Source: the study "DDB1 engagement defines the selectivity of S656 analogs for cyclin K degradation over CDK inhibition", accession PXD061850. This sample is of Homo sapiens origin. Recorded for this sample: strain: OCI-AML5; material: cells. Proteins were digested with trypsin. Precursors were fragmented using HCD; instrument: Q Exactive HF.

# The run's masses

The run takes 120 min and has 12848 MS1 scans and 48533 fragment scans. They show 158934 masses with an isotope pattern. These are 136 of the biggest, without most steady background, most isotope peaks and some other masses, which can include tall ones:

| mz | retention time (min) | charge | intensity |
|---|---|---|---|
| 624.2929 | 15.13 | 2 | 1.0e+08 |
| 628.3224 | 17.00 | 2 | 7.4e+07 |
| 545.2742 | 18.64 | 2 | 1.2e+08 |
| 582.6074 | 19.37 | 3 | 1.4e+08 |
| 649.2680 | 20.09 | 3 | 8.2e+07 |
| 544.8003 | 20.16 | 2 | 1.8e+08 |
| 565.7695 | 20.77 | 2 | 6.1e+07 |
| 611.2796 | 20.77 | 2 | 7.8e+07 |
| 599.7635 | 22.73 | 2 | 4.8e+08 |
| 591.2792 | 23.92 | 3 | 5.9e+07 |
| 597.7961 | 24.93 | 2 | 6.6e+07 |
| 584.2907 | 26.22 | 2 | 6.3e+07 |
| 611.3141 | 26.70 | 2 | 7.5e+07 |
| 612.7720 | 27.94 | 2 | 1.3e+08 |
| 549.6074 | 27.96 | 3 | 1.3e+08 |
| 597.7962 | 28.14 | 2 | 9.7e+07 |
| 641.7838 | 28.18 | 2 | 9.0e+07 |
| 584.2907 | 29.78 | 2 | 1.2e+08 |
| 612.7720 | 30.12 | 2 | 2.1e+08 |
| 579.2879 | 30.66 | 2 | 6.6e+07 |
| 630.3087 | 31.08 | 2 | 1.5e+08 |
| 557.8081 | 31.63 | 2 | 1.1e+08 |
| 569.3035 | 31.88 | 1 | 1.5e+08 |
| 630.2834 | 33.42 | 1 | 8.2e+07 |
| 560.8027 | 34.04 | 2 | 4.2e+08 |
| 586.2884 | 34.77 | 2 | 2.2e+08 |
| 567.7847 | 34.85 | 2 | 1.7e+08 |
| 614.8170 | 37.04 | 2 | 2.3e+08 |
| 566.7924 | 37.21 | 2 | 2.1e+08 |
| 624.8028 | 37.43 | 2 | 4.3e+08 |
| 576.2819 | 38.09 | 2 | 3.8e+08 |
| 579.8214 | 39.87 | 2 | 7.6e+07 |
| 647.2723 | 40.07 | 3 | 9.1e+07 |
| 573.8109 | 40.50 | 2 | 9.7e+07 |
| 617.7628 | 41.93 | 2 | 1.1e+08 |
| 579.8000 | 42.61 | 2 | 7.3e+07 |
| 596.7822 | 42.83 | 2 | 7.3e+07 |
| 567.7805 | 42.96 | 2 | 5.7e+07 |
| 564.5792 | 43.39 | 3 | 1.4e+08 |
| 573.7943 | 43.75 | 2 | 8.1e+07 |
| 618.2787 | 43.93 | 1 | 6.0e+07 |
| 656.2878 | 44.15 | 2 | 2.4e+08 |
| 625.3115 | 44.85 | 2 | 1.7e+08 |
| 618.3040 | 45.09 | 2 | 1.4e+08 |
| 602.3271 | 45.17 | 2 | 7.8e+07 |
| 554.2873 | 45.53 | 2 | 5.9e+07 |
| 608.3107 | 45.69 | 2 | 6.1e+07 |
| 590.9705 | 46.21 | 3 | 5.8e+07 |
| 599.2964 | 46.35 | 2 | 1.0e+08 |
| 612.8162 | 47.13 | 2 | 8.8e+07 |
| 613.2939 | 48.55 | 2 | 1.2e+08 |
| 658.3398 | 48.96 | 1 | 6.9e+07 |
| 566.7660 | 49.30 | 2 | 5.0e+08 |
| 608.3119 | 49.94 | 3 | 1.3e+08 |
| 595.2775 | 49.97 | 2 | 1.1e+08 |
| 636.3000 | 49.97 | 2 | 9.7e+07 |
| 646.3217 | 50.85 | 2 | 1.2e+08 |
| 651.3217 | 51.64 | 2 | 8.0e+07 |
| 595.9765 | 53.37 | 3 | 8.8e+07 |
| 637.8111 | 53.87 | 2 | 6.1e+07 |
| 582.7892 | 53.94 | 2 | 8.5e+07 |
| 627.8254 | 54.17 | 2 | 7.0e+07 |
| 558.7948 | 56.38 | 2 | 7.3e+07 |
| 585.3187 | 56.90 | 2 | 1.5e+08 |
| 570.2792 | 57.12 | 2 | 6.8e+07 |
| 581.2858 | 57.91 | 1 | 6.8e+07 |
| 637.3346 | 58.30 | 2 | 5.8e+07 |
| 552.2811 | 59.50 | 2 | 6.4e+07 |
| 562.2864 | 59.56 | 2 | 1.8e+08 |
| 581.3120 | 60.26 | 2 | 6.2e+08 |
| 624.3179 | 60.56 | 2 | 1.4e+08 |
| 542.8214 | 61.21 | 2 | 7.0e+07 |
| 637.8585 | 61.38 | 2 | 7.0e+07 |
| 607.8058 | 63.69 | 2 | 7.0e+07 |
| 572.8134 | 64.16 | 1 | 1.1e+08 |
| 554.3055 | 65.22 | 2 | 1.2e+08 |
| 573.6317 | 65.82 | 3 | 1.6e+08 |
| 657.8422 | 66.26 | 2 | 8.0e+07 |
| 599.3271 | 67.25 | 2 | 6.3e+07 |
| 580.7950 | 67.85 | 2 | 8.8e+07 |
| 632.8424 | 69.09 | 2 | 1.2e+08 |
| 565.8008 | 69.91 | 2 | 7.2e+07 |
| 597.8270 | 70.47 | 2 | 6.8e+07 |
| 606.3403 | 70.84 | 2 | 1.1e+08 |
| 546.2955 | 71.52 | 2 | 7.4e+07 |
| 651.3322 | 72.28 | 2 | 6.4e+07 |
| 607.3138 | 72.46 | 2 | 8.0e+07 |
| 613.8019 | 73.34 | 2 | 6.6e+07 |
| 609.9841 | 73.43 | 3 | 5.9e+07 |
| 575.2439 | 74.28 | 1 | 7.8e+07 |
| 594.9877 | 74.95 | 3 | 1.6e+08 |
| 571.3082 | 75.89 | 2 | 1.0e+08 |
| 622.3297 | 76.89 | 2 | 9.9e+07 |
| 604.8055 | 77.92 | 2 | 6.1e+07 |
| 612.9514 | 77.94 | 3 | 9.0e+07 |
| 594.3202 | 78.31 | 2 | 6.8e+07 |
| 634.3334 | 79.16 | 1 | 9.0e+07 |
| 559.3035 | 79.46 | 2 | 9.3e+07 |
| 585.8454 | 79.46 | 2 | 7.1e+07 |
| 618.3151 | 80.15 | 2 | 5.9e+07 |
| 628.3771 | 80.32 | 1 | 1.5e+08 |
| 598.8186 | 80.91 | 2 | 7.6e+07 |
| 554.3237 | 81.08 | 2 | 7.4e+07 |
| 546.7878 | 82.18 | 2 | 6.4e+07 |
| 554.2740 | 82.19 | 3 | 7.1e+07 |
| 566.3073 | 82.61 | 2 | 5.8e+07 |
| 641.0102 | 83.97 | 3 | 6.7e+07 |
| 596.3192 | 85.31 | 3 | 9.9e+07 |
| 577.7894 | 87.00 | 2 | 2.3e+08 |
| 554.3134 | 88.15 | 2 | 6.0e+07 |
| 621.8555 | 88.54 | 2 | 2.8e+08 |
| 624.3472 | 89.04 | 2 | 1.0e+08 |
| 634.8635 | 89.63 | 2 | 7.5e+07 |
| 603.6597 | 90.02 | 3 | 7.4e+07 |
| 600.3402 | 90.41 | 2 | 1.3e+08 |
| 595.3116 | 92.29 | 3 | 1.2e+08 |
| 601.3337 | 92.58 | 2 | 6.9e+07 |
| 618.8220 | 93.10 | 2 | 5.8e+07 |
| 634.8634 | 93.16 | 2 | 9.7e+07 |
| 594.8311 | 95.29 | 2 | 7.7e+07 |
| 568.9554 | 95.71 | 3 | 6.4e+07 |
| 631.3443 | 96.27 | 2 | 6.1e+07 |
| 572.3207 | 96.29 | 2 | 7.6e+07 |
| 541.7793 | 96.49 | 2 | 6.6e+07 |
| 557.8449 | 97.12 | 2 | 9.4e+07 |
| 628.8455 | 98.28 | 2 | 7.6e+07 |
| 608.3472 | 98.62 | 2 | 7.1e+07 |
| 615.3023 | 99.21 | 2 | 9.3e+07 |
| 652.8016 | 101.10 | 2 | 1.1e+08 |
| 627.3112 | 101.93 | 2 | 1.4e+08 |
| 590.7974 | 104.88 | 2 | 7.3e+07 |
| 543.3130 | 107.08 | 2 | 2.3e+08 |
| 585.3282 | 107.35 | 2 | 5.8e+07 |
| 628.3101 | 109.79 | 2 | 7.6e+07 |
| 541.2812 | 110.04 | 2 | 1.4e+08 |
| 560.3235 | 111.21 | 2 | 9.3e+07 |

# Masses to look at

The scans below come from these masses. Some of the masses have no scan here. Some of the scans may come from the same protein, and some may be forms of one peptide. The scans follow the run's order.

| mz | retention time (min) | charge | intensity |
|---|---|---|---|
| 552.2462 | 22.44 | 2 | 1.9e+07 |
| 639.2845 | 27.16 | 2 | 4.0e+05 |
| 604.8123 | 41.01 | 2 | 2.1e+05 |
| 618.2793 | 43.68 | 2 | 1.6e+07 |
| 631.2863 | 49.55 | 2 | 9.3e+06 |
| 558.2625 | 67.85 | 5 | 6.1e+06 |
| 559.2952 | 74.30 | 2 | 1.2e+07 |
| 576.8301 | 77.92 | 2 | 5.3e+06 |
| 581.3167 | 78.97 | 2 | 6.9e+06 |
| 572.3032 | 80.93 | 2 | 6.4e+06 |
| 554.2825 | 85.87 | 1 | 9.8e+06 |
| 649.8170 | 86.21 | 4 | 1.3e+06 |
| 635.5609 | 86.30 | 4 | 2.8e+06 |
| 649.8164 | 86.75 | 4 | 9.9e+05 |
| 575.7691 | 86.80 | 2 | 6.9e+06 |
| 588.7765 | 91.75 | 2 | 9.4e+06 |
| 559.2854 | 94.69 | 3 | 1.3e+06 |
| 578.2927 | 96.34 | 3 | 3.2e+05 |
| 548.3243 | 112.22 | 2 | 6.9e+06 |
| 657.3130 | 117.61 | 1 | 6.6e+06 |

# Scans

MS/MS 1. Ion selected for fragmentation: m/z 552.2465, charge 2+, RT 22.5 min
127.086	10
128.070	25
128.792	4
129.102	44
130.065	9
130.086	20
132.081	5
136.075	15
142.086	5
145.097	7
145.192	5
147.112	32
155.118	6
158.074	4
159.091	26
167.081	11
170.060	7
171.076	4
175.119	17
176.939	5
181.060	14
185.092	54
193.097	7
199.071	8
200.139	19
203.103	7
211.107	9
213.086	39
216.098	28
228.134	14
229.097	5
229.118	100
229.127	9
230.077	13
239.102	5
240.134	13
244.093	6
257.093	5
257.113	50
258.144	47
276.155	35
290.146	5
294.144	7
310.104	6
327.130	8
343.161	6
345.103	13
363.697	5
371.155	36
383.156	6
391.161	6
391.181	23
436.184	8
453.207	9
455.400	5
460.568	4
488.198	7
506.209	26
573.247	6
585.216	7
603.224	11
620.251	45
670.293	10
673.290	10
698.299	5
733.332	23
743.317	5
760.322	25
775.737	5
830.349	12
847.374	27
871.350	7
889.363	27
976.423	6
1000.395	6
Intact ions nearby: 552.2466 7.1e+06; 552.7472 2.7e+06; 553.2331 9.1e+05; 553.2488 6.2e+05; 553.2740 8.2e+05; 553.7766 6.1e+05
Annotated peaks: 229.118 is a2; 257.113 is b2; 258.144 is y2-18; 620.251 is y5; 129.102 is y1-18; 371.155 is b3; 276.155 is y2; 147.112 is y1; 216.098 is internal-EN-28; 847.374 is y7; 506.209 is y4; 128.070 is b1; 733.332 is y6; 391.181 is y3; 130.086 is y1-17; 200.139 is internal-NL-28; 228.134 is internal-NL; 345.103 is internal-NDD; 230.077 is internal-ND; 830.349 is y7-17; 603.224 is y5-17; 488.198 is y4-18; 976.423 is y8; 244.093 is internal-EN; 343.161 is a3; 239.102 is b2-18
Best match: [Delta:H(2)C(2)]-TENLNDDEK (90%)
Protein: Plastin-2 (LCP1, P13796)

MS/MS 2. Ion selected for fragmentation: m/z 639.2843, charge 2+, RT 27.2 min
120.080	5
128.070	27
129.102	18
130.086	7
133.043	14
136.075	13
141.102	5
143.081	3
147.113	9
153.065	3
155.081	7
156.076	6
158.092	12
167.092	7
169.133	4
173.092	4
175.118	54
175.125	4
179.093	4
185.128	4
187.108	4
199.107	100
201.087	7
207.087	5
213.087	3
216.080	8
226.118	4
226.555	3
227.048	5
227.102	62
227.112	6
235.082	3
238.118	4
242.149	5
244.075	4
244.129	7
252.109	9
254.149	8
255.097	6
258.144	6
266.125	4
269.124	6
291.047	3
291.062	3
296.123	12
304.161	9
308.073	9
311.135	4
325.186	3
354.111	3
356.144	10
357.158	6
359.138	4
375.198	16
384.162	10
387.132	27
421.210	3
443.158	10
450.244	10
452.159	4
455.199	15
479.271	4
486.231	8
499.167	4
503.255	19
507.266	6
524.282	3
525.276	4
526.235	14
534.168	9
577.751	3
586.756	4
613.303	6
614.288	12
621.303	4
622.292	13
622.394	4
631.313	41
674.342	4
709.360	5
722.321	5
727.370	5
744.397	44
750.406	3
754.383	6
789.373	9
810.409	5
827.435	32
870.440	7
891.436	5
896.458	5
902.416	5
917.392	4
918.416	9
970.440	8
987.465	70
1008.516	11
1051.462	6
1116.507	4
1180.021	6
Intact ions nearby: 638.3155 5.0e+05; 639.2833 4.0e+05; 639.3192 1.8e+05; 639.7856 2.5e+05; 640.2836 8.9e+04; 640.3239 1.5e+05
Annotated peaks: 199.107 is a2; 987.465 is y8-64; 227.102 is b2; 175.118 is y1; 744.397 is y6; 631.313 is y5; 827.435 is y7-64; 387.132 is b3; 503.255 is y4; 375.198 is y3; 133.043 is Imm-C(cam); 526.235 is y8^2; 158.092 is y1-17; 614.288 is y5-17; 304.161 is y2; 308.073 is internal-C[Carbamidomethyl]M[Oxidation]; 534.168 is b4; 486.231 is y4-17; 201.087 is internal-AE; 613.303 is y5-18; 1051.462 is y8; 242.149 is internal-LQ; 891.436 is y7; 727.370 is y6-17; 173.092 is internal-AE-28; 1116.507 is y9-64; 359.138 is a3
Best match: [Delta:H(2)C(2)]-AEC[Carbamidomethyl]M[Oxidation]LQQAER (90%)
Protein: Plastin-2 (LCP1, P13796)

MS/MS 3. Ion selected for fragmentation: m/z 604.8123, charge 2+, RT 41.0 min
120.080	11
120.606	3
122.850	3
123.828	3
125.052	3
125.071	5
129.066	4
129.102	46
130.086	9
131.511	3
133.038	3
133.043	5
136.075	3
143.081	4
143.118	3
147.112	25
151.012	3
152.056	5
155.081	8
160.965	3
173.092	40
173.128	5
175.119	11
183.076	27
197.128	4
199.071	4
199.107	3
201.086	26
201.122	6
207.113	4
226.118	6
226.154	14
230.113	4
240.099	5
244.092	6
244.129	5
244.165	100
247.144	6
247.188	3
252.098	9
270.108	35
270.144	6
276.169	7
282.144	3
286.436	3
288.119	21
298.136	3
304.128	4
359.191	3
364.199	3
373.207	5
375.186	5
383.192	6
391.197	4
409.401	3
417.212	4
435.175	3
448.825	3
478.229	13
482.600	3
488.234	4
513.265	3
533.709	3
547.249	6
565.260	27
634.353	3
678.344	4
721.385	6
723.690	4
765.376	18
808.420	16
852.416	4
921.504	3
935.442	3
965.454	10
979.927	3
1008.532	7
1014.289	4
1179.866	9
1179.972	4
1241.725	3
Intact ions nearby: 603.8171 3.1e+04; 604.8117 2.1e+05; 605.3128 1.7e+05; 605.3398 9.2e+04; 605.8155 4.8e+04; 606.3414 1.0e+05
Annotated peaks: 244.165 is y2; 129.102 is y1-18; 173.092 is a2; 270.108 is b3-18; 183.076 is b2-18; 201.086 is b2; 147.112 is y1; 288.119 is b3; 808.420 is y7; 226.154 is y2-18; 478.229 is internal-SFKD; 120.080 is Imm-F; 965.454 is b9; 130.086 is y1-17; 276.169 is internal-FK; 1008.532 is y9; 201.122 is internal-SI; 721.385 is y6; 383.192 is b4-18; 244.129 is internal-KD; 173.128 is internal-SI-28; 375.186 is internal-SSIS; 391.197 is internal-FKD; 488.234 is b5; 634.353 is y5; 921.504 is y8; 359.191 is y3
Best match: [Delta:H(2)C(2)]-SSSISSFKDPK (90%)
Protein: Plastin-2 (LCP1, P13796)

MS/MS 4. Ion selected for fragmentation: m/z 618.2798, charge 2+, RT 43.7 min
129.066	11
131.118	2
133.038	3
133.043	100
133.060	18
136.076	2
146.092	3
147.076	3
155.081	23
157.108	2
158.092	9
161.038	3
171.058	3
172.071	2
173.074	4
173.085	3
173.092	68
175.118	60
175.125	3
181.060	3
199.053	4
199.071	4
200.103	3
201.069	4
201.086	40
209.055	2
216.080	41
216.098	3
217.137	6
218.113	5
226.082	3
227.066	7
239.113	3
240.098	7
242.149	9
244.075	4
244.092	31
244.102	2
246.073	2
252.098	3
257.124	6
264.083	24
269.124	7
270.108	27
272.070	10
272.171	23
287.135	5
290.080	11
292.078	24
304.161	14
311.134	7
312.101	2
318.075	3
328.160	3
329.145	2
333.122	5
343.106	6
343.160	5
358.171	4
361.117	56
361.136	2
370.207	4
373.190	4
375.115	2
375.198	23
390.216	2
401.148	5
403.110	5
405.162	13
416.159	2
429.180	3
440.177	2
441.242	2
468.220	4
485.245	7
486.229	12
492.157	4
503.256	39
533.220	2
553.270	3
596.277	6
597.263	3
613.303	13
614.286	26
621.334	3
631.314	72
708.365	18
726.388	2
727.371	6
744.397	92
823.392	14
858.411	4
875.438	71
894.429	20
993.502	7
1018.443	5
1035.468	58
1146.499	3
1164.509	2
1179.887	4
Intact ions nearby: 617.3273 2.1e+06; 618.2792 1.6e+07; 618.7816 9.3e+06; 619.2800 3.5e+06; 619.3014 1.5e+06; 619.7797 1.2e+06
Relative to scan 2, the neutral mass is about 42.01 Da lighter. Shared peaks include that scan's y1, y2, y3, y4, y5 and y6. Moved by the same mass: that scan's b4 to 492.157.
Annotated peaks: 133.043 is Imm-C(cam); 744.397 is y6; 631.314 is y5; 875.438 is y7; 173.092 is a2; 175.118 is y1; 1035.468 is y8; 361.117 is b3; 201.086 is b2; 503.256 is y4; 614.286 is y5-17; 264.083 is internal-C[Carbamidomethyl]M-28; 292.078 is internal-C[Carbamidomethyl]M; 375.198 is y3; 304.161 is y2; 613.303 is y5-18; 405.162 is internal-C[Carbamidomethyl]ML; 486.229 is y4-17; 290.080 is internal-EC[Carbamidomethyl]; 272.070 is internal-EC[Carbamidomethyl]-18; 158.092 is y1-17; 242.149 is internal-LQ; 485.245 is y4-18; 311.134 is internal-QAE-18; 727.371 is y6-17; 257.124 is internal-QQ; 343.106 is b3-18; 333.122 is a3; 287.135 is y2-17; 1018.443 is y8-17; 370.207 is internal-LQQ; 858.411 is y7-17; 358.171 is y3-17; 492.157 is b4; 373.190 is internal-MLQ; 1146.499 is y9-18; 200.103 is internal-QA; 328.160 is internal-QQA; 329.145 is internal-QAE; 157.108 is y1-18; 441.242 is internal-LQQA; 533.220 is internal-C[Carbamidomethyl]MLQ; 1164.509 is y9; 726.388 is y6-18
Best match: AEC[Carbamidomethyl]MLQQAER (99%)
Protein: Plastin-2 (LCP1, P13796)

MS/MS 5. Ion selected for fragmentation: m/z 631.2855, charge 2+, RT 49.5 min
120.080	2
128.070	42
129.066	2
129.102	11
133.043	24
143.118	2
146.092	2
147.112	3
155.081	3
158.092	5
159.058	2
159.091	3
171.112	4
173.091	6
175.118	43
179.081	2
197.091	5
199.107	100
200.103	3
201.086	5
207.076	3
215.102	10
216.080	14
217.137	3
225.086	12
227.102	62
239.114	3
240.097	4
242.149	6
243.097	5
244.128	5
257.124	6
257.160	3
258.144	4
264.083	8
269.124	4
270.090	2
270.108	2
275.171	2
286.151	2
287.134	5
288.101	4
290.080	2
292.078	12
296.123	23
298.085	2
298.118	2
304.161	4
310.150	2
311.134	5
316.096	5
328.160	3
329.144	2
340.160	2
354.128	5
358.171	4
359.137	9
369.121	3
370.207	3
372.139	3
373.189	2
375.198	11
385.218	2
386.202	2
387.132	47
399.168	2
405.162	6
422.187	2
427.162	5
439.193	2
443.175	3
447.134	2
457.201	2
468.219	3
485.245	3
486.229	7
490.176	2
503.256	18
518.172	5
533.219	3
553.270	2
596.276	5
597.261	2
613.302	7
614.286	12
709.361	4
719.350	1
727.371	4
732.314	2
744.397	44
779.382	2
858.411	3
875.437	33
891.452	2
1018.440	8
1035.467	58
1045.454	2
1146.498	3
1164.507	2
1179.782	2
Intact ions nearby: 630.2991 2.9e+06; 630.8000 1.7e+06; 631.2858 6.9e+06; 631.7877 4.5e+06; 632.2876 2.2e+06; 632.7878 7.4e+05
Relative to scan 2, the neutral mass is about 16.00 Da lighter. Shared peaks include that scan's b2, b3, y1, y2, y3, y4 and y6. Shifted by that mass: that scan's b4 to 518.172, y7 to 875.437, y8 to 1035.467.
Annotated peaks: 199.107 is a2; 227.102 is b2; 1035.467 is y8; 387.132 is b3; 744.397 is y6; 175.118 is y1; 875.437 is y7; 133.043 is Imm-C(cam); 503.256 is y4; 614.286 is y5-17; 292.078 is internal-C[Carbamidomethyl]M; 375.198 is y3; 359.137 is a3; 264.083 is internal-C[Carbamidomethyl]M-28; 1018.440 is y8-17; 486.229 is y4-17; 613.302 is y5-18; 405.162 is internal-C[Carbamidomethyl]ML; 257.124 is internal-QQ; 173.091 is internal-AE-28; 242.149 is internal-LQ; 311.134 is internal-QAE-18; 201.086 is internal-AE; 158.092 is y1-17; 287.134 is y2-17; 518.172 is b4; 304.161 is y2; 358.171 is y3-17; 727.371 is y6-17; 858.411 is y7-17; 370.207 is internal-LQQ; 369.121 is b3-18; 200.103 is internal-QA; 328.160 is internal-QQA; 1146.498 is y9-18; 533.219 is internal-C[Carbamidomethyl]MLQ; 485.245 is y4-18; 373.189 is internal-MLQ; 329.144 is internal-QAE; 1164.507 is y9; 290.080 is internal-EC[Carbamidomethyl]; 457.201 is internal-QQAE; 490.176 is a4; 286.151 is y2-18
Best match: [Delta:H(2)C(2)]-AEC[Carbamidomethyl]MLQQAER (90%)
Protein: Plastin-2 (LCP1, P13796)

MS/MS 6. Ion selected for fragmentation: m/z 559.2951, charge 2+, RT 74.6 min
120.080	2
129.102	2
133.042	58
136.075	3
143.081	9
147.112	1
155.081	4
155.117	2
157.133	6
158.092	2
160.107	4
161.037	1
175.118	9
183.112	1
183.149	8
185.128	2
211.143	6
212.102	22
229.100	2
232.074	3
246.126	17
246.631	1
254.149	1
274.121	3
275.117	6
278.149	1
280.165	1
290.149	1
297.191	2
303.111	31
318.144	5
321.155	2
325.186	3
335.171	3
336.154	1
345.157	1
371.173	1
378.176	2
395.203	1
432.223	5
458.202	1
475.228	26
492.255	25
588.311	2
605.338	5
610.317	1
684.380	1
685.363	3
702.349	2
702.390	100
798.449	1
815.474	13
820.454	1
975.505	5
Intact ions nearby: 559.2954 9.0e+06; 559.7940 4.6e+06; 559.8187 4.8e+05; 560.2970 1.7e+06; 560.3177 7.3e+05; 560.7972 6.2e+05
Annotated peaks: 702.390 is y6; 133.042 is Imm-C(cam); 303.111 is b3; 475.228 is y4-17; 492.255 is y4; 246.126 is internal-C[Carbamidomethyl]L-28; 815.474 is y7; 143.081 is b2; 175.118 is y1; 183.149 is internal-LP-28; 275.117 is a3; 211.143 is internal-LP; 975.505 is y8; 318.144 is internal-PGY; 605.338 is y5; 155.081 is internal-PG; 685.363 is y6-17; 136.075 is Imm-Y; 274.121 is internal-C[Carbamidomethyl]L; 232.074 is internal-AC[Carbamidomethyl]; 378.176 is y3-17; 321.155 is y2-17; 158.092 is y1-17; 588.311 is y5-17; 371.173 is internal-C[Carbamidomethyl]LP; 395.203 is y3; 345.157 is internal-AC[Carbamidomethyl]L; 798.449 is y7-17
Best match: AAC[Carbamidomethyl]LPLPGYR (99%)
Protein: Plastin-2 (LCP1, P13796)

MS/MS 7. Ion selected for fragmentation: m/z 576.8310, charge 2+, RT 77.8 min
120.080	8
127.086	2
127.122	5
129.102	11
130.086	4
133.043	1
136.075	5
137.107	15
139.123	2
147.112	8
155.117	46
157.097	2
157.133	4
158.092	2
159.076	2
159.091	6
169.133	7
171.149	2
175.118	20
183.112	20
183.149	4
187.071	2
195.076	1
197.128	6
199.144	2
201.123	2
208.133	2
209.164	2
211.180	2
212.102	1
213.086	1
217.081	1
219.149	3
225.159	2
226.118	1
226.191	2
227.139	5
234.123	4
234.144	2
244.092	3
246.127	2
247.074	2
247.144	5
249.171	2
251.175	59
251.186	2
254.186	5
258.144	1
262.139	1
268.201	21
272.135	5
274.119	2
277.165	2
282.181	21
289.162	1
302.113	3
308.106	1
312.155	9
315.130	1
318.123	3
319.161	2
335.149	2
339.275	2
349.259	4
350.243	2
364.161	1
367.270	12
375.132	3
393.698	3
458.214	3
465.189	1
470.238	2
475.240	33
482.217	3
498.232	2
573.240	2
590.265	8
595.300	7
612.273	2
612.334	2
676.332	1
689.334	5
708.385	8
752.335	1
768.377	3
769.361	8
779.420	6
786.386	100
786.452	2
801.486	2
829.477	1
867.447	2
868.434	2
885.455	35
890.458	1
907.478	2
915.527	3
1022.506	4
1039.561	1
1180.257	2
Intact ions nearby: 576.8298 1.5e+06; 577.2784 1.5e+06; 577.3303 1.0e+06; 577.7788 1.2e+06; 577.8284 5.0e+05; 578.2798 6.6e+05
Annotated peaks: 786.386 is y6; 251.175 is b2-17; 885.455 is y7; 475.240 is y3; 268.201 is b2; 175.118 is y1; 367.270 is b3; 312.155 is internal-PVD; 769.361 is y6-17; 590.265 is y4; 169.133 is internal-VP-28; 159.091 is Imm-W; 197.128 is internal-VP; 272.135 is y2-17; 689.334 is y5; 349.259 is b3-18; 393.698 is y6^2; 302.113 is internal-DW; 768.377 is y6-18; 458.214 is y3-17; 350.243 is b3-17; 573.240 is y4-17; 612.273 is internal-PVDWN; 274.119 is internal-DW-28; 498.232 is internal-PVDW; 867.447 is y7-18; 868.434 is y7-17; 339.275 is a3; 158.092 is y1-17; 289.162 is y2
Best match: [Delta:H(2)C(2)]-IKVPVDWNR (85%)
Protein: Plastin-2 (LCP1, P13796)

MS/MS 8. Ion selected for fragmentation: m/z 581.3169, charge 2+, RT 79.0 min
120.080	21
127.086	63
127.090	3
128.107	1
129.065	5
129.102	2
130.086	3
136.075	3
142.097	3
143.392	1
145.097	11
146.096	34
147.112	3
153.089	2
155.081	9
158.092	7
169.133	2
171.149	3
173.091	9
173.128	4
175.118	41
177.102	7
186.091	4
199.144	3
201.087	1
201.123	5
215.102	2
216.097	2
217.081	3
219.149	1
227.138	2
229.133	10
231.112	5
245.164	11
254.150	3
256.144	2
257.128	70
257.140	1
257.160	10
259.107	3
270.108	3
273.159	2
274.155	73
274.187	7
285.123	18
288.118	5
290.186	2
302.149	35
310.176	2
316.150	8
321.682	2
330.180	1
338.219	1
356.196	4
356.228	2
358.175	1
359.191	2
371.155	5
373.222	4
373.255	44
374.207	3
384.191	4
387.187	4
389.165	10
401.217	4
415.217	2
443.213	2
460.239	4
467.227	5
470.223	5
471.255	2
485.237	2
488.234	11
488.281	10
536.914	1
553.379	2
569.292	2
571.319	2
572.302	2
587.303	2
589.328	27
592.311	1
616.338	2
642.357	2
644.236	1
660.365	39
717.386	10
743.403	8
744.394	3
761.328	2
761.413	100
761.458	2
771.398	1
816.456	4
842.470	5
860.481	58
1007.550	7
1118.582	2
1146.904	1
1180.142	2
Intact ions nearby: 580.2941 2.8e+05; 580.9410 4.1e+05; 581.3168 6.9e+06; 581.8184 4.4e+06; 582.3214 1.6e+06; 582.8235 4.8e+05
Annotated peaks: 761.413 is y7; 274.155 is a2; 127.086 is a1; 860.481 is y8; 373.255 is y3; 175.118 is y1; 660.365 is y6; 302.149 is b2; 589.328 is y5; 120.080 is Imm-F; 285.123 is b2-17; 145.097 is internal-TA-28; 389.165 is internal-TATD; 257.160 is y2-17; 488.281 is y4; 173.091 is internal-TA; 155.081 is b1; 316.150 is internal-TDV; 743.403 is y7-18; 1007.550 is y9; 158.092 is y1-17; 274.187 is y2; 288.118 is internal-ATD; 842.470 is y8-18; 201.123 is internal-VT; 387.187 is internal-ATDV; 401.217 is b3; 384.191 is b3-17; 373.222 is a3; 173.128 is internal-VT-28; 217.081 is internal-TD; 199.144 is internal-VV; 270.108 is internal-ATD-18; 171.149 is internal-VV-28; 744.394 is y7-17; 571.319 is y5-18; 485.237 is b4-17; 642.357 is y6-18; 415.217 is internal-TDVV; 215.102 is internal-DV; 471.255 is y4-17; 356.228 is y3-17; 321.682 is y6-18^2
Best match: [Delta:H(2)C(2)]-QFVTATDVVR (90%)
Protein: Plastin-2 (LCP1, P13796)

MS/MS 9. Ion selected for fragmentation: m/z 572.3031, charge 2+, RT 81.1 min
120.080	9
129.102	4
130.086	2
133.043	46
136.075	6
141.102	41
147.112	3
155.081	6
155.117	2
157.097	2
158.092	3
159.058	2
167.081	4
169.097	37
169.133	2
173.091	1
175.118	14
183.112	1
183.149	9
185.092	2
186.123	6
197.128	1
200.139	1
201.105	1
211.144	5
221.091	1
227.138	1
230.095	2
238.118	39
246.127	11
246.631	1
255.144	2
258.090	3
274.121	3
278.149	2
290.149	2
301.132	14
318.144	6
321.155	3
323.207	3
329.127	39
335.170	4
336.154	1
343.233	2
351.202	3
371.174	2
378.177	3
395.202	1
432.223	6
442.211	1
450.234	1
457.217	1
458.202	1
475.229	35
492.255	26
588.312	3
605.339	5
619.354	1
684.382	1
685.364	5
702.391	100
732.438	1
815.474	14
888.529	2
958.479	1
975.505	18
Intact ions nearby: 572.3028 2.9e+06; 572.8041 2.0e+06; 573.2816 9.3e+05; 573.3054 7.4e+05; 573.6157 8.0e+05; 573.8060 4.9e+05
Compared with scan 6, the neutral mass is about 26.02 Da heavier. Shared peaks include scan 6's y1, y3, y4, y5, y6, y7 and y8. Shifted by that mass: scan 6's b2 to 169.097, b3 to 329.127.
Annotated peaks: 702.391 is y6; 133.043 is Imm-C(cam); 141.102 is a2; 329.127 is b3; 169.097 is b2; 475.229 is y4-17; 492.255 is y4; 975.505 is y8; 815.474 is y7; 301.132 is a3; 175.118 is y1; 246.127 is internal-C[Carbamidomethyl]L-28; 183.149 is internal-LP-28; 318.144 is internal-PGY; 155.081 is internal-PG; 136.075 is Imm-Y; 211.144 is internal-LP; 685.364 is y6-17; 605.339 is y5; 588.312 is y5-17; 378.177 is y3-17; 321.155 is y2-17; 158.092 is y1-17; 274.121 is internal-C[Carbamidomethyl]L; 371.174 is internal-C[Carbamidomethyl]LP; 395.202 is y3; 442.211 is b4; 221.091 is internal-GY; 958.479 is y8-17
Best match: [Delta:H(2)C(2)]-AAC[Carbamidomethyl]LPLPGYR (90%)
Protein: Plastin-2 (LCP1, P13796)

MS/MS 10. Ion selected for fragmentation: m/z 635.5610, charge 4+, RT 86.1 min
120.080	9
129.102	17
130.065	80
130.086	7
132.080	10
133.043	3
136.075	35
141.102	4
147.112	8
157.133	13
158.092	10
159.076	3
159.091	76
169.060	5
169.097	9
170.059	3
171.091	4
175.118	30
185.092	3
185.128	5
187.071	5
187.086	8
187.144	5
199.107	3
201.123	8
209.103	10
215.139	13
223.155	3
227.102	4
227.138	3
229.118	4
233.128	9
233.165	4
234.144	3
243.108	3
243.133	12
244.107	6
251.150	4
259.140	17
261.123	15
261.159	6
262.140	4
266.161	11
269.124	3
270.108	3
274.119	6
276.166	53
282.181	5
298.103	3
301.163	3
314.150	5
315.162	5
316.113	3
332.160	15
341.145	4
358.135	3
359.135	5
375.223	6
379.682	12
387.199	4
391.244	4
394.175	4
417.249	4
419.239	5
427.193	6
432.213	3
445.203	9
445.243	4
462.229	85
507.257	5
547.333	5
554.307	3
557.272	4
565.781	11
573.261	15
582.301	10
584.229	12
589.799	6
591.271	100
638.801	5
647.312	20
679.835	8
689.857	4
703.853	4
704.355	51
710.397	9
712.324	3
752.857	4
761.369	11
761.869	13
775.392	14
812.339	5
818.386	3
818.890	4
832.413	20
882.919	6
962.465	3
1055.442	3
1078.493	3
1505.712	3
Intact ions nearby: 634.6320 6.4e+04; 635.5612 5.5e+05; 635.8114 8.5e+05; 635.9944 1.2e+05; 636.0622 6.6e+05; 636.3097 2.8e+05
Annotated peaks: 591.271 is y5; 462.229 is y4; 159.091 is Imm-W; 276.166 is y2; 704.355 is y6; 136.075 is Imm-Y; 175.118 is y1; 832.413 is y8; 647.312 is b11^2; 259.140 is y2-17; 573.261 is y5-18; 332.160 is b3; 261.123 is b2; 775.392 is y7; 761.869 is b13^2 13C; 215.139 is internal-LE-28; 157.133 is internal-AL-28; 584.229 is internal-PENQD; 243.133 is internal-LE; 761.369 is b13^2; 266.161 is internal-HK; 158.092 is y1-17; 582.301 is b5; 233.128 is a2; 445.203 is y4-17; 169.097 is internal-PA; 710.397 is b6; 201.123 is internal-DI-28; 882.919 is b15^2; 244.107 is internal-WG; 589.799 is b10^2; 359.135 is internal-DWG; 282.181 is internal-PAL; 187.071 is internal-EG; 169.060 is internal-EG-18; 419.239 is internal-PALH; 547.333 is internal-PALHK; 638.801 is b11-17^2; 185.128 is internal-AL; 314.150 is b3-18; 251.150 is internal-LH; 445.243 is b4; 229.118 is internal-DI; 141.102 is internal-PA-28; 752.857 is b13-17^2; 417.249 is a4; 387.199 is y3-18; 341.145 is internal-PEN; 227.102 is internal-PE; 703.853 is b12^2; 554.307 is a5; 316.113 is internal-EGE; 358.135 is internal-NQD; 298.103 is internal-EGE-18; 223.155 is internal-LH-28; 159.076 is internal-EG-28; 199.107 is internal-PE-28; 243.108 is internal-NQ
Best match: YPALHKPENQDIDWGALEGETR (99%)
Protein: Plastin-2 (LCP1, P13796)

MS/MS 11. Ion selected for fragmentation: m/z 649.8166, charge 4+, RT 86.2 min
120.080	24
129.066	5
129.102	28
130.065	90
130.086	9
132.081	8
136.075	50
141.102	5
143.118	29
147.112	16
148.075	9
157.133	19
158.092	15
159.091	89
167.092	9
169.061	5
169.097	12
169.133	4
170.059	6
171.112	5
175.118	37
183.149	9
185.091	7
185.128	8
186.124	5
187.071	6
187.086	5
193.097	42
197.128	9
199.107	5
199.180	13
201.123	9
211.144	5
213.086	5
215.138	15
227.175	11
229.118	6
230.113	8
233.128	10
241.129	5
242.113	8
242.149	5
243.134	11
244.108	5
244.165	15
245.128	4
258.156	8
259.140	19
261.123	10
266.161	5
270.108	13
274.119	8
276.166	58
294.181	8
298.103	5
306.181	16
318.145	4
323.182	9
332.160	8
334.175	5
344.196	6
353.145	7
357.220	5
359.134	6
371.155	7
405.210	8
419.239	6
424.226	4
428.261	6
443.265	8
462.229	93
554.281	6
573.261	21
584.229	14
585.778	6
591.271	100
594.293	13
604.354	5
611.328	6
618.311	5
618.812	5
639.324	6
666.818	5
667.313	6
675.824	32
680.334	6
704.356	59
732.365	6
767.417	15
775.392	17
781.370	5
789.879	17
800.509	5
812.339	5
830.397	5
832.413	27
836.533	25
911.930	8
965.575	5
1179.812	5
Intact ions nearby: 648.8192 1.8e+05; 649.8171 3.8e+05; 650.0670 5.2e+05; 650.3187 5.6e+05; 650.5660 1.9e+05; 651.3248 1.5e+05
Annotated peaks: 591.271 is y5; 462.229 is y4; 159.091 is Imm-W; 704.356 is y6; 276.166 is y2; 136.075 is Imm-Y; 193.097 is a1; 175.118 is y1; 675.824 is b11^2; 832.413 is y8; 573.261 is y5-18; 157.133 is internal-AL-28; 259.140 is y2-17; 775.392 is y7; 789.879 is b13^2; 215.138 is internal-LE-28; 767.417 is b6; 158.092 is y1-17; 584.229 is internal-PENQD; 169.097 is internal-PA; 243.134 is internal-LE; 201.123 is internal-DI-28; 185.128 is internal-AL; 405.210 is y3; 258.156 is y2-18; 229.118 is internal-DI; 187.071 is internal-EG; 554.281 is b9^2; 732.365 is b12^2; 639.324 is b5; 419.239 is internal-PALH; 667.313 is b11-17^2; 611.328 is a5; 359.134 is internal-DWG; 666.818 is b11-18^2; 242.149 is internal-GAL; 618.812 is b10^2 13C; 244.108 is internal-WG; 266.161 is internal-HK; 141.102 is internal-PA-28; 169.061 is internal-EG-18; 618.311 is b10^2; 129.066 is internal-GA; 781.370 is b13-17^2; 424.226 is b7-17^2; 318.145 is b2
Best match: [Carbamidomethyl]-YPALHKPENQDIDWGALEGETR (40%); else YPALH[Carbamidomethyl]KPENQDIDWGALEGETR (35%)
The doubt is over which residue is modified.
Protein: Plastin-2 (LCP1, P13796), if the peptide is right

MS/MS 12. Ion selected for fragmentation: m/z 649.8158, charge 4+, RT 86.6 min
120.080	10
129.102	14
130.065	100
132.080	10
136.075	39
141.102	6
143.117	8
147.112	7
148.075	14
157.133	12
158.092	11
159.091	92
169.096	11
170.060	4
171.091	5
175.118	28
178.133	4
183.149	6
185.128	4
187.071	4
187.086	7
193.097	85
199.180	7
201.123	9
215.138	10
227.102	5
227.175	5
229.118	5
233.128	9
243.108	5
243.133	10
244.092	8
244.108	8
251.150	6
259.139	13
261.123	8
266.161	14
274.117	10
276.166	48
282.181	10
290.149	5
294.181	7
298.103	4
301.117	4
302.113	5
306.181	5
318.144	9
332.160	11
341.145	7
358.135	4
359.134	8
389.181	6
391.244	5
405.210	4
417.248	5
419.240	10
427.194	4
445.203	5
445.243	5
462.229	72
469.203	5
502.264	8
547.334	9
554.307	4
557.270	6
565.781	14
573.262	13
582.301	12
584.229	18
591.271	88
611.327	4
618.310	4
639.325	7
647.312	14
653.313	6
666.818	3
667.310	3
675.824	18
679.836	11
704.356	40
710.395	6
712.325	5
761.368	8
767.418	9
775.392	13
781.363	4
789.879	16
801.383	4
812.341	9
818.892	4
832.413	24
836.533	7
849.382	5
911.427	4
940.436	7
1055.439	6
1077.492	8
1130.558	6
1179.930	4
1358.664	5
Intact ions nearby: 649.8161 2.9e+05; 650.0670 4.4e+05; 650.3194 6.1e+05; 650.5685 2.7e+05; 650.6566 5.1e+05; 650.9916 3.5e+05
Annotated peaks: -
Best match: none found

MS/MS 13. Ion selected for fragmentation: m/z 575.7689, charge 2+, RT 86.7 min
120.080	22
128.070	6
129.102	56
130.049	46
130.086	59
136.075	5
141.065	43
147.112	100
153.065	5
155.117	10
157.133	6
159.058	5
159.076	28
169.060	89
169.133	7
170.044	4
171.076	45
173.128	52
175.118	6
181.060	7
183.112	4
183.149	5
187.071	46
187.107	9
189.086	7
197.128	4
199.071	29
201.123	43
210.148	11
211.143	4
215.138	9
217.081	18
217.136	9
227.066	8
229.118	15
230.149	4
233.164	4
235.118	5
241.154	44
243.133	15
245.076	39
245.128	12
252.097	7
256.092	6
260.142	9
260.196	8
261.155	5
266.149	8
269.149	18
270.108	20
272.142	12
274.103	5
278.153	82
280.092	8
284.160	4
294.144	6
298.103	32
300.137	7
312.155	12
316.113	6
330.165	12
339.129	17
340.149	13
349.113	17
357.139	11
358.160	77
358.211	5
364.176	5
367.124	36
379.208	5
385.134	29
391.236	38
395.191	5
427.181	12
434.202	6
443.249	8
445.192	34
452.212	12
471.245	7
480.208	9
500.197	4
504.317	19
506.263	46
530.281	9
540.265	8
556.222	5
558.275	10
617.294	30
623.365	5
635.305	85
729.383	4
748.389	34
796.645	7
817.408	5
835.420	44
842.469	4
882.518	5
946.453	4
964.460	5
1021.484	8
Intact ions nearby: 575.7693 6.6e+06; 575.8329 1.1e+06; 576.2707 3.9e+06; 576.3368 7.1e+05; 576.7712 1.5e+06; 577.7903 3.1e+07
Annotated peaks: 147.112 is y1; 169.060 is b2-18; 635.305 is y5; 278.153 is y2; 358.160 is internal-LED; 130.086 is y1-17; 129.102 is y1-18; 173.128 is internal-SL-28; 506.263 is y4; 187.071 is b2; 835.420 is y7; 201.123 is internal-SL; 245.076 is internal-ED; 391.236 is y3; 748.389 is y6; 445.192 is internal-SLED; 298.103 is b3-18; 617.294 is y5-18; 199.071 is internal-ES-18; 385.134 is b4-18; 159.076 is a2; 217.081 is internal-ES; 243.133 is internal-LE; 229.118 is internal-DL; 340.149 is internal-LED-18; 312.155 is internal-ESL-18; 330.165 is internal-ESL; 260.142 is y2-18; 215.138 is internal-LE-28; 1021.484 is y9; 227.066 is internal-ED-18; 189.086 is internal-ES-28; 471.245 is internal-LEDL; 316.113 is b3; 256.092 is internal-GES-18; 274.103 is internal-GES; 964.460 is y8; 817.408 is y7-18; 946.453 is y8-18; 183.112 is internal-SL-18
Best match: EGESLEDLMK (99%)
Protein: Plastin-2 (LCP1, P13796)

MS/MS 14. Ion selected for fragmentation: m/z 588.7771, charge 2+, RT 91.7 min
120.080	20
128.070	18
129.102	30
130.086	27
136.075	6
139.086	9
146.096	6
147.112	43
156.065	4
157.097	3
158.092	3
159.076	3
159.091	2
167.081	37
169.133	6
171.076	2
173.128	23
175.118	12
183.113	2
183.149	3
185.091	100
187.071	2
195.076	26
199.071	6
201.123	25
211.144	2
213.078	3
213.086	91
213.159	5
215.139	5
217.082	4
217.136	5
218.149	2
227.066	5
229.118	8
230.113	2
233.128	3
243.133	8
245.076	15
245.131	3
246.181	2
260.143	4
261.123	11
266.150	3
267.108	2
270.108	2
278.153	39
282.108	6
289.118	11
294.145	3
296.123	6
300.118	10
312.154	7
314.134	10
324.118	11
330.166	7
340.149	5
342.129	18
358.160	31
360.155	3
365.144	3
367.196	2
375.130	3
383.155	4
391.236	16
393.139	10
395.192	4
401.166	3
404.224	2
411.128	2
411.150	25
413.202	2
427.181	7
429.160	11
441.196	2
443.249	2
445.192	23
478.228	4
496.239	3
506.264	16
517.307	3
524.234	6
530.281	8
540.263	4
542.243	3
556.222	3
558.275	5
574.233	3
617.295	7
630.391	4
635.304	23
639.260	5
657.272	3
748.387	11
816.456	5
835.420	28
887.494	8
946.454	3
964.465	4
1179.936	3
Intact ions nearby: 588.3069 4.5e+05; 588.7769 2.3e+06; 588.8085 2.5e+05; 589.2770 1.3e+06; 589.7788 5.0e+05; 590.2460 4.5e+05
Relative to scan 13, the neutral mass is about 26.02 Da heavier. Shared peaks include scan 13's y1, y2, y3, y4, y5, y6, y7 and y8. Shifted by that mass: scan 13's b2 to 213.086, b3 to 342.129.
Annotated peaks: 185.091 is a2; 213.086 is b2; 147.112 is y1; 278.153 is y2; 358.160 is internal-LED; 129.102 is y1-18; 835.420 is y7; 130.086 is y1-17; 195.076 is b2-18; 411.150 is b4-18; 201.123 is internal-SL; 445.192 is internal-SLED; 635.304 is y5; 173.128 is internal-SL-28; 128.070 is a1; 342.129 is b3; 391.236 is y3; 506.264 is y4; 245.076 is internal-ED; 261.123 is y2-17; 748.387 is y6; 324.118 is b3-18; 429.160 is b4; 314.134 is a3; 243.133 is internal-LE; 229.118 is internal-DL; 617.295 is y5-18; 312.154 is internal-ESL-18; 330.166 is internal-ESL; 524.234 is b5-18; 199.071 is internal-ES-18; 227.066 is internal-ED-18; 217.136 is internal-LM-28; 340.149 is internal-LED-18; 215.139 is internal-LE-28; 964.465 is y8; 260.143 is y2-18; 156.065 is b1; 217.082 is internal-ES; 401.166 is a4; 245.131 is internal-LM; 159.076 is internal-GE-28; 946.454 is y8-18; 542.243 is b5; 360.155 is internal-DLM; 187.071 is internal-GE; 183.113 is internal-SL-18
Best match: [Delta:H(2)C(2)]-EGESLEDLMK (90%)
Protein: Plastin-2 (LCP1, P13796)

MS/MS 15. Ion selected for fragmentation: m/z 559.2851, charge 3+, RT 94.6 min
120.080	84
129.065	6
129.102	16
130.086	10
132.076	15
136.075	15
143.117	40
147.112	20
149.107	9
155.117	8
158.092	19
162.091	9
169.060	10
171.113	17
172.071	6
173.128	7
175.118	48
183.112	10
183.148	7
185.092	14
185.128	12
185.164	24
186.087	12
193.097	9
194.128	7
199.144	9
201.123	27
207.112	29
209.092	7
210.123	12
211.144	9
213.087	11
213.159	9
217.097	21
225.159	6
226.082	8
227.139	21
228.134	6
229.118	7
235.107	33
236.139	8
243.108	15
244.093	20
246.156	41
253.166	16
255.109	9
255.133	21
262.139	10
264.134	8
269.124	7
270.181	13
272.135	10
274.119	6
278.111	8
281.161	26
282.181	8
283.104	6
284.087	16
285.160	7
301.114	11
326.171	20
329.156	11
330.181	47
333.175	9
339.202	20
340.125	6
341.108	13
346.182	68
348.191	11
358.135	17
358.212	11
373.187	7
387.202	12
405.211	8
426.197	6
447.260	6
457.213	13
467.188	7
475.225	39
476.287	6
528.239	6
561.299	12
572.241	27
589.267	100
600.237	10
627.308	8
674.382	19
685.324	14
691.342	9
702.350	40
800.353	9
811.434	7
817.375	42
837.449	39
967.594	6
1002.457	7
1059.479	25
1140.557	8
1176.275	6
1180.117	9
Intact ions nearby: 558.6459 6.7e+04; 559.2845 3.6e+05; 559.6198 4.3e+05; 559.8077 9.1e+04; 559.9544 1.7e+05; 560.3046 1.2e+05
Annotated peaks: 589.267 is y5; 120.080 is Imm-F; 346.182 is y3; 175.118 is y1; 330.181 is b3-18; 817.375 is y7; 143.117 is internal-GI-28; 702.350 is y6; 475.225 is y4; 235.107 is b2; 207.112 is a2; 201.123 is internal-SL; 572.241 is y5-17; 1059.479 is y10; 185.164 is internal-LV-28; 217.097 is b2-18; 244.093 is internal-QD; 674.382 is b7; 158.092 is y1-17; 358.135 is internal-GGQD; 171.113 is internal-GI; 243.108 is internal-GGQ; 685.324 is y6-17; 270.181 is internal-LVG; 457.213 is y4-18; 186.087 is internal-GQ; 301.114 is internal-GQD; 348.191 is b3; 329.156 is y3-17; 183.112 is internal-SL-18; 272.135 is y2-17; 213.159 is internal-LV; 800.353 is y7-17; 173.128 is internal-SL-28; 229.118 is internal-DL; 1002.457 is y9; 228.134 is internal-LN; 447.260 is b4; 172.071 is internal-GN
Best match: FSLVGIGGQDLNEGNR (99%)
Protein: Plastin-2 (LCP1, P13796)

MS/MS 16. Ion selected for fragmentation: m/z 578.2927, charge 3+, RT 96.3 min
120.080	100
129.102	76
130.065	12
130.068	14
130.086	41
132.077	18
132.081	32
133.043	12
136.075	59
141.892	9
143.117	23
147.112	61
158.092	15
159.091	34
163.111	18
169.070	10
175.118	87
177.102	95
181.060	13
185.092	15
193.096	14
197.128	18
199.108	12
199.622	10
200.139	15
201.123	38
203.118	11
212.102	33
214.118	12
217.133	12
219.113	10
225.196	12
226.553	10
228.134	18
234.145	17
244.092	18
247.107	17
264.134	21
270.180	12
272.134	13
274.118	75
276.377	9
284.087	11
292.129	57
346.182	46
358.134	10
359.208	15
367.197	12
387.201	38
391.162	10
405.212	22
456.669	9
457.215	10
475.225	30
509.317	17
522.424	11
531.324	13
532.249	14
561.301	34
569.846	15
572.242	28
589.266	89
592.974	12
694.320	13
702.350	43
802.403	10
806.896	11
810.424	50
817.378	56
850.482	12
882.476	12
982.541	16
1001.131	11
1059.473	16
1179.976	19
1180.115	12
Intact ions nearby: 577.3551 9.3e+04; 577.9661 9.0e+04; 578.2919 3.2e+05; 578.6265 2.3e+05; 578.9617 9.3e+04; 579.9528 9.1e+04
Against scan 15, the neutral mass is about 57.02 Da heavier. Shared peaks include scan 15's y1, y3, y4, y5, y6, y7 and y10. Moved by the same mass: that scan's b2 to 292.129, b3 to 405.212.
Annotated peaks: 120.080 is Imm-F; 177.102 is a1; 589.266 is y5; 175.118 is y1; 274.118 is b2-18; 292.129 is b2; 817.378 is y7; 346.182 is y3; 702.350 is y6; 387.201 is b3-18; 201.123 is internal-SL; 561.301 is b5; 475.225 is y4; 572.242 is y5-17; 405.212 is b3; 264.134 is a2; 228.134 is internal-LN; 244.092 is internal-QD; 1059.473 is y10; 200.139 is internal-LN-28; 158.092 is y1-17; 272.134 is y2-17; 270.180 is internal-LVG; 457.215 is y4-18; 358.134 is internal-GGQD
Best match: [Carbamidomethyl]-FSLVGIGGQDLNEGNR (70%)
Protein: Plastin-2 (LCP1, P13796), if the peptide is right

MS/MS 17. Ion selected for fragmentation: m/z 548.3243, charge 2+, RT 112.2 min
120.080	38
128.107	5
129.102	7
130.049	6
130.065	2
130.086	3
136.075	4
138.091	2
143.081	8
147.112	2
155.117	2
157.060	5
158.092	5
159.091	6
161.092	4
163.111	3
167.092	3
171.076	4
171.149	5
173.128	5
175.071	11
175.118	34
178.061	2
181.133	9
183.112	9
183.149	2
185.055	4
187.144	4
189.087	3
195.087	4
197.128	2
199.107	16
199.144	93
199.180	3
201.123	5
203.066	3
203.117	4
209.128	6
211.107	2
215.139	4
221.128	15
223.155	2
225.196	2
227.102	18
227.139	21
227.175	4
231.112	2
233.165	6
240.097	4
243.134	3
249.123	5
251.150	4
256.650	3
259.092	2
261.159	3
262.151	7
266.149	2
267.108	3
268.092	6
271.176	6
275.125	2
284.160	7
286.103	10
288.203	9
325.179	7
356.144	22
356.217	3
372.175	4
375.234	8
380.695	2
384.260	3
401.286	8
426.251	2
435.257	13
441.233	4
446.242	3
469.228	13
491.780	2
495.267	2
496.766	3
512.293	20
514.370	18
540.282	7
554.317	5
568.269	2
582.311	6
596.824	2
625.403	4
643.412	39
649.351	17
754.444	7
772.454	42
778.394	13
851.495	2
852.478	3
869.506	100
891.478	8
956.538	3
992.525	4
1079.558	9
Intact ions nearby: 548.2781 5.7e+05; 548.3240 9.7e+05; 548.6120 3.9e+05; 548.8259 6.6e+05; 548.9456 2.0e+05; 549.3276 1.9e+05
Annotated peaks: 869.506 is y7; 199.144 is a2; 772.454 is y6; 643.412 is y5; 175.118 is y1; 356.144 is internal-PEE; 227.139 is b2; 514.370 is y4; 227.102 is internal-PE; 199.107 is internal-PE-28; 469.228 is internal-PEEL; 435.257 is y7^2; 288.203 is y2; 401.286 is y3; 754.444 is y6-18; 271.176 is y2-17; 582.311 is internal-PEELL; 209.128 is b2-18; 158.092 is y1-17; 215.139 is internal-EL-28; 227.175 is internal-LL; 372.175 is internal-EEL; 625.403 is y5-18; 243.134 is internal-EL; 852.478 is y7-17; 384.260 is y3-17; 356.217 is internal-ELL; 199.180 is internal-LL-28; 956.538 is y8; 851.495 is y7-18; 259.092 is internal-EE; 426.251 is y7-18^2
Best match: [Delta:H(2)C(2)]-LSPEELLLR (80%)
Protein: Plastin-2 (LCP1, P13796) (or a close relative), if the peptide is right

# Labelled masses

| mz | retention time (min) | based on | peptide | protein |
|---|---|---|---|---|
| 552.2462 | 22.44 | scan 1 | [Delta:H(2)C(2)]-TENLNDDEK | LCP1 |
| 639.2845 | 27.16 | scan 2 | [Delta:H(2)C(2)]-AEC[Carbamidomethyl]M[Oxidation]LQQAER | LCP1 |
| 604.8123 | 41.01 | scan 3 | [Delta:H(2)C(2)]-SSSISSFKDPK | LCP1 |
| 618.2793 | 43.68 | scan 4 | AEC[Carbamidomethyl]MLQQAER | LCP1 |
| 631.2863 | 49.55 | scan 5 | [Delta:H(2)C(2)]-AEC[Carbamidomethyl]MLQQAER | LCP1 |
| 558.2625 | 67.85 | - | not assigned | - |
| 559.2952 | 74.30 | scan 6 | AAC[Carbamidomethyl]LPLPGYR | LCP1 |
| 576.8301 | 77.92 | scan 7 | [Delta:H(2)C(2)]-IKVPVDWNR | LCP1 |
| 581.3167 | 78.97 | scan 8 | [Delta:H(2)C(2)]-QFVTATDVVR | LCP1 |
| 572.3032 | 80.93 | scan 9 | [Delta:H(2)C(2)]-AAC[Carbamidomethyl]LPLPGYR | LCP1 |
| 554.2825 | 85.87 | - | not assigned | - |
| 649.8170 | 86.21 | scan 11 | [Carbamidomethyl]-YPALHKPENQDIDWGALEGETR (only a guess) | LCP1, if the peptide is right |
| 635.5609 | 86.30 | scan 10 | YPALHKPENQDIDWGALEGETR | LCP1 |
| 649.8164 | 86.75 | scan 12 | not assigned | - |
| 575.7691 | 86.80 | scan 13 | EGESLEDLMK | LCP1 |
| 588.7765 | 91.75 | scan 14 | [Delta:H(2)C(2)]-EGESLEDLMK | LCP1 |
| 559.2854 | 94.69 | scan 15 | FSLVGIGGQDLNEGNR | LCP1 |
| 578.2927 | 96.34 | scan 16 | [Carbamidomethyl]-FSLVGIGGQDLNEGNR (uncertain) | LCP1, if the peptide is right |
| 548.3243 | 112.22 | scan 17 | [Delta:H(2)C(2)]-LSPEELLLR (uncertain) | LCP1 (or a close relative), if the peptide is right |
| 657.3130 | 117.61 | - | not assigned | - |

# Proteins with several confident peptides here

- Scans 1, 2, 3, 4, 5, 6, 7, 8, 9, 10, 13, 14 and 15: 9 peptides of Plastin-2 (LCP1, P13796). These scans cover residues 40-49, 254-263, 334-343, 348-357, 374-395, 433-441, 473-488, 535-545 and 571-579 of its 627 residues. Scans 11, 16 and 17 may belong here too.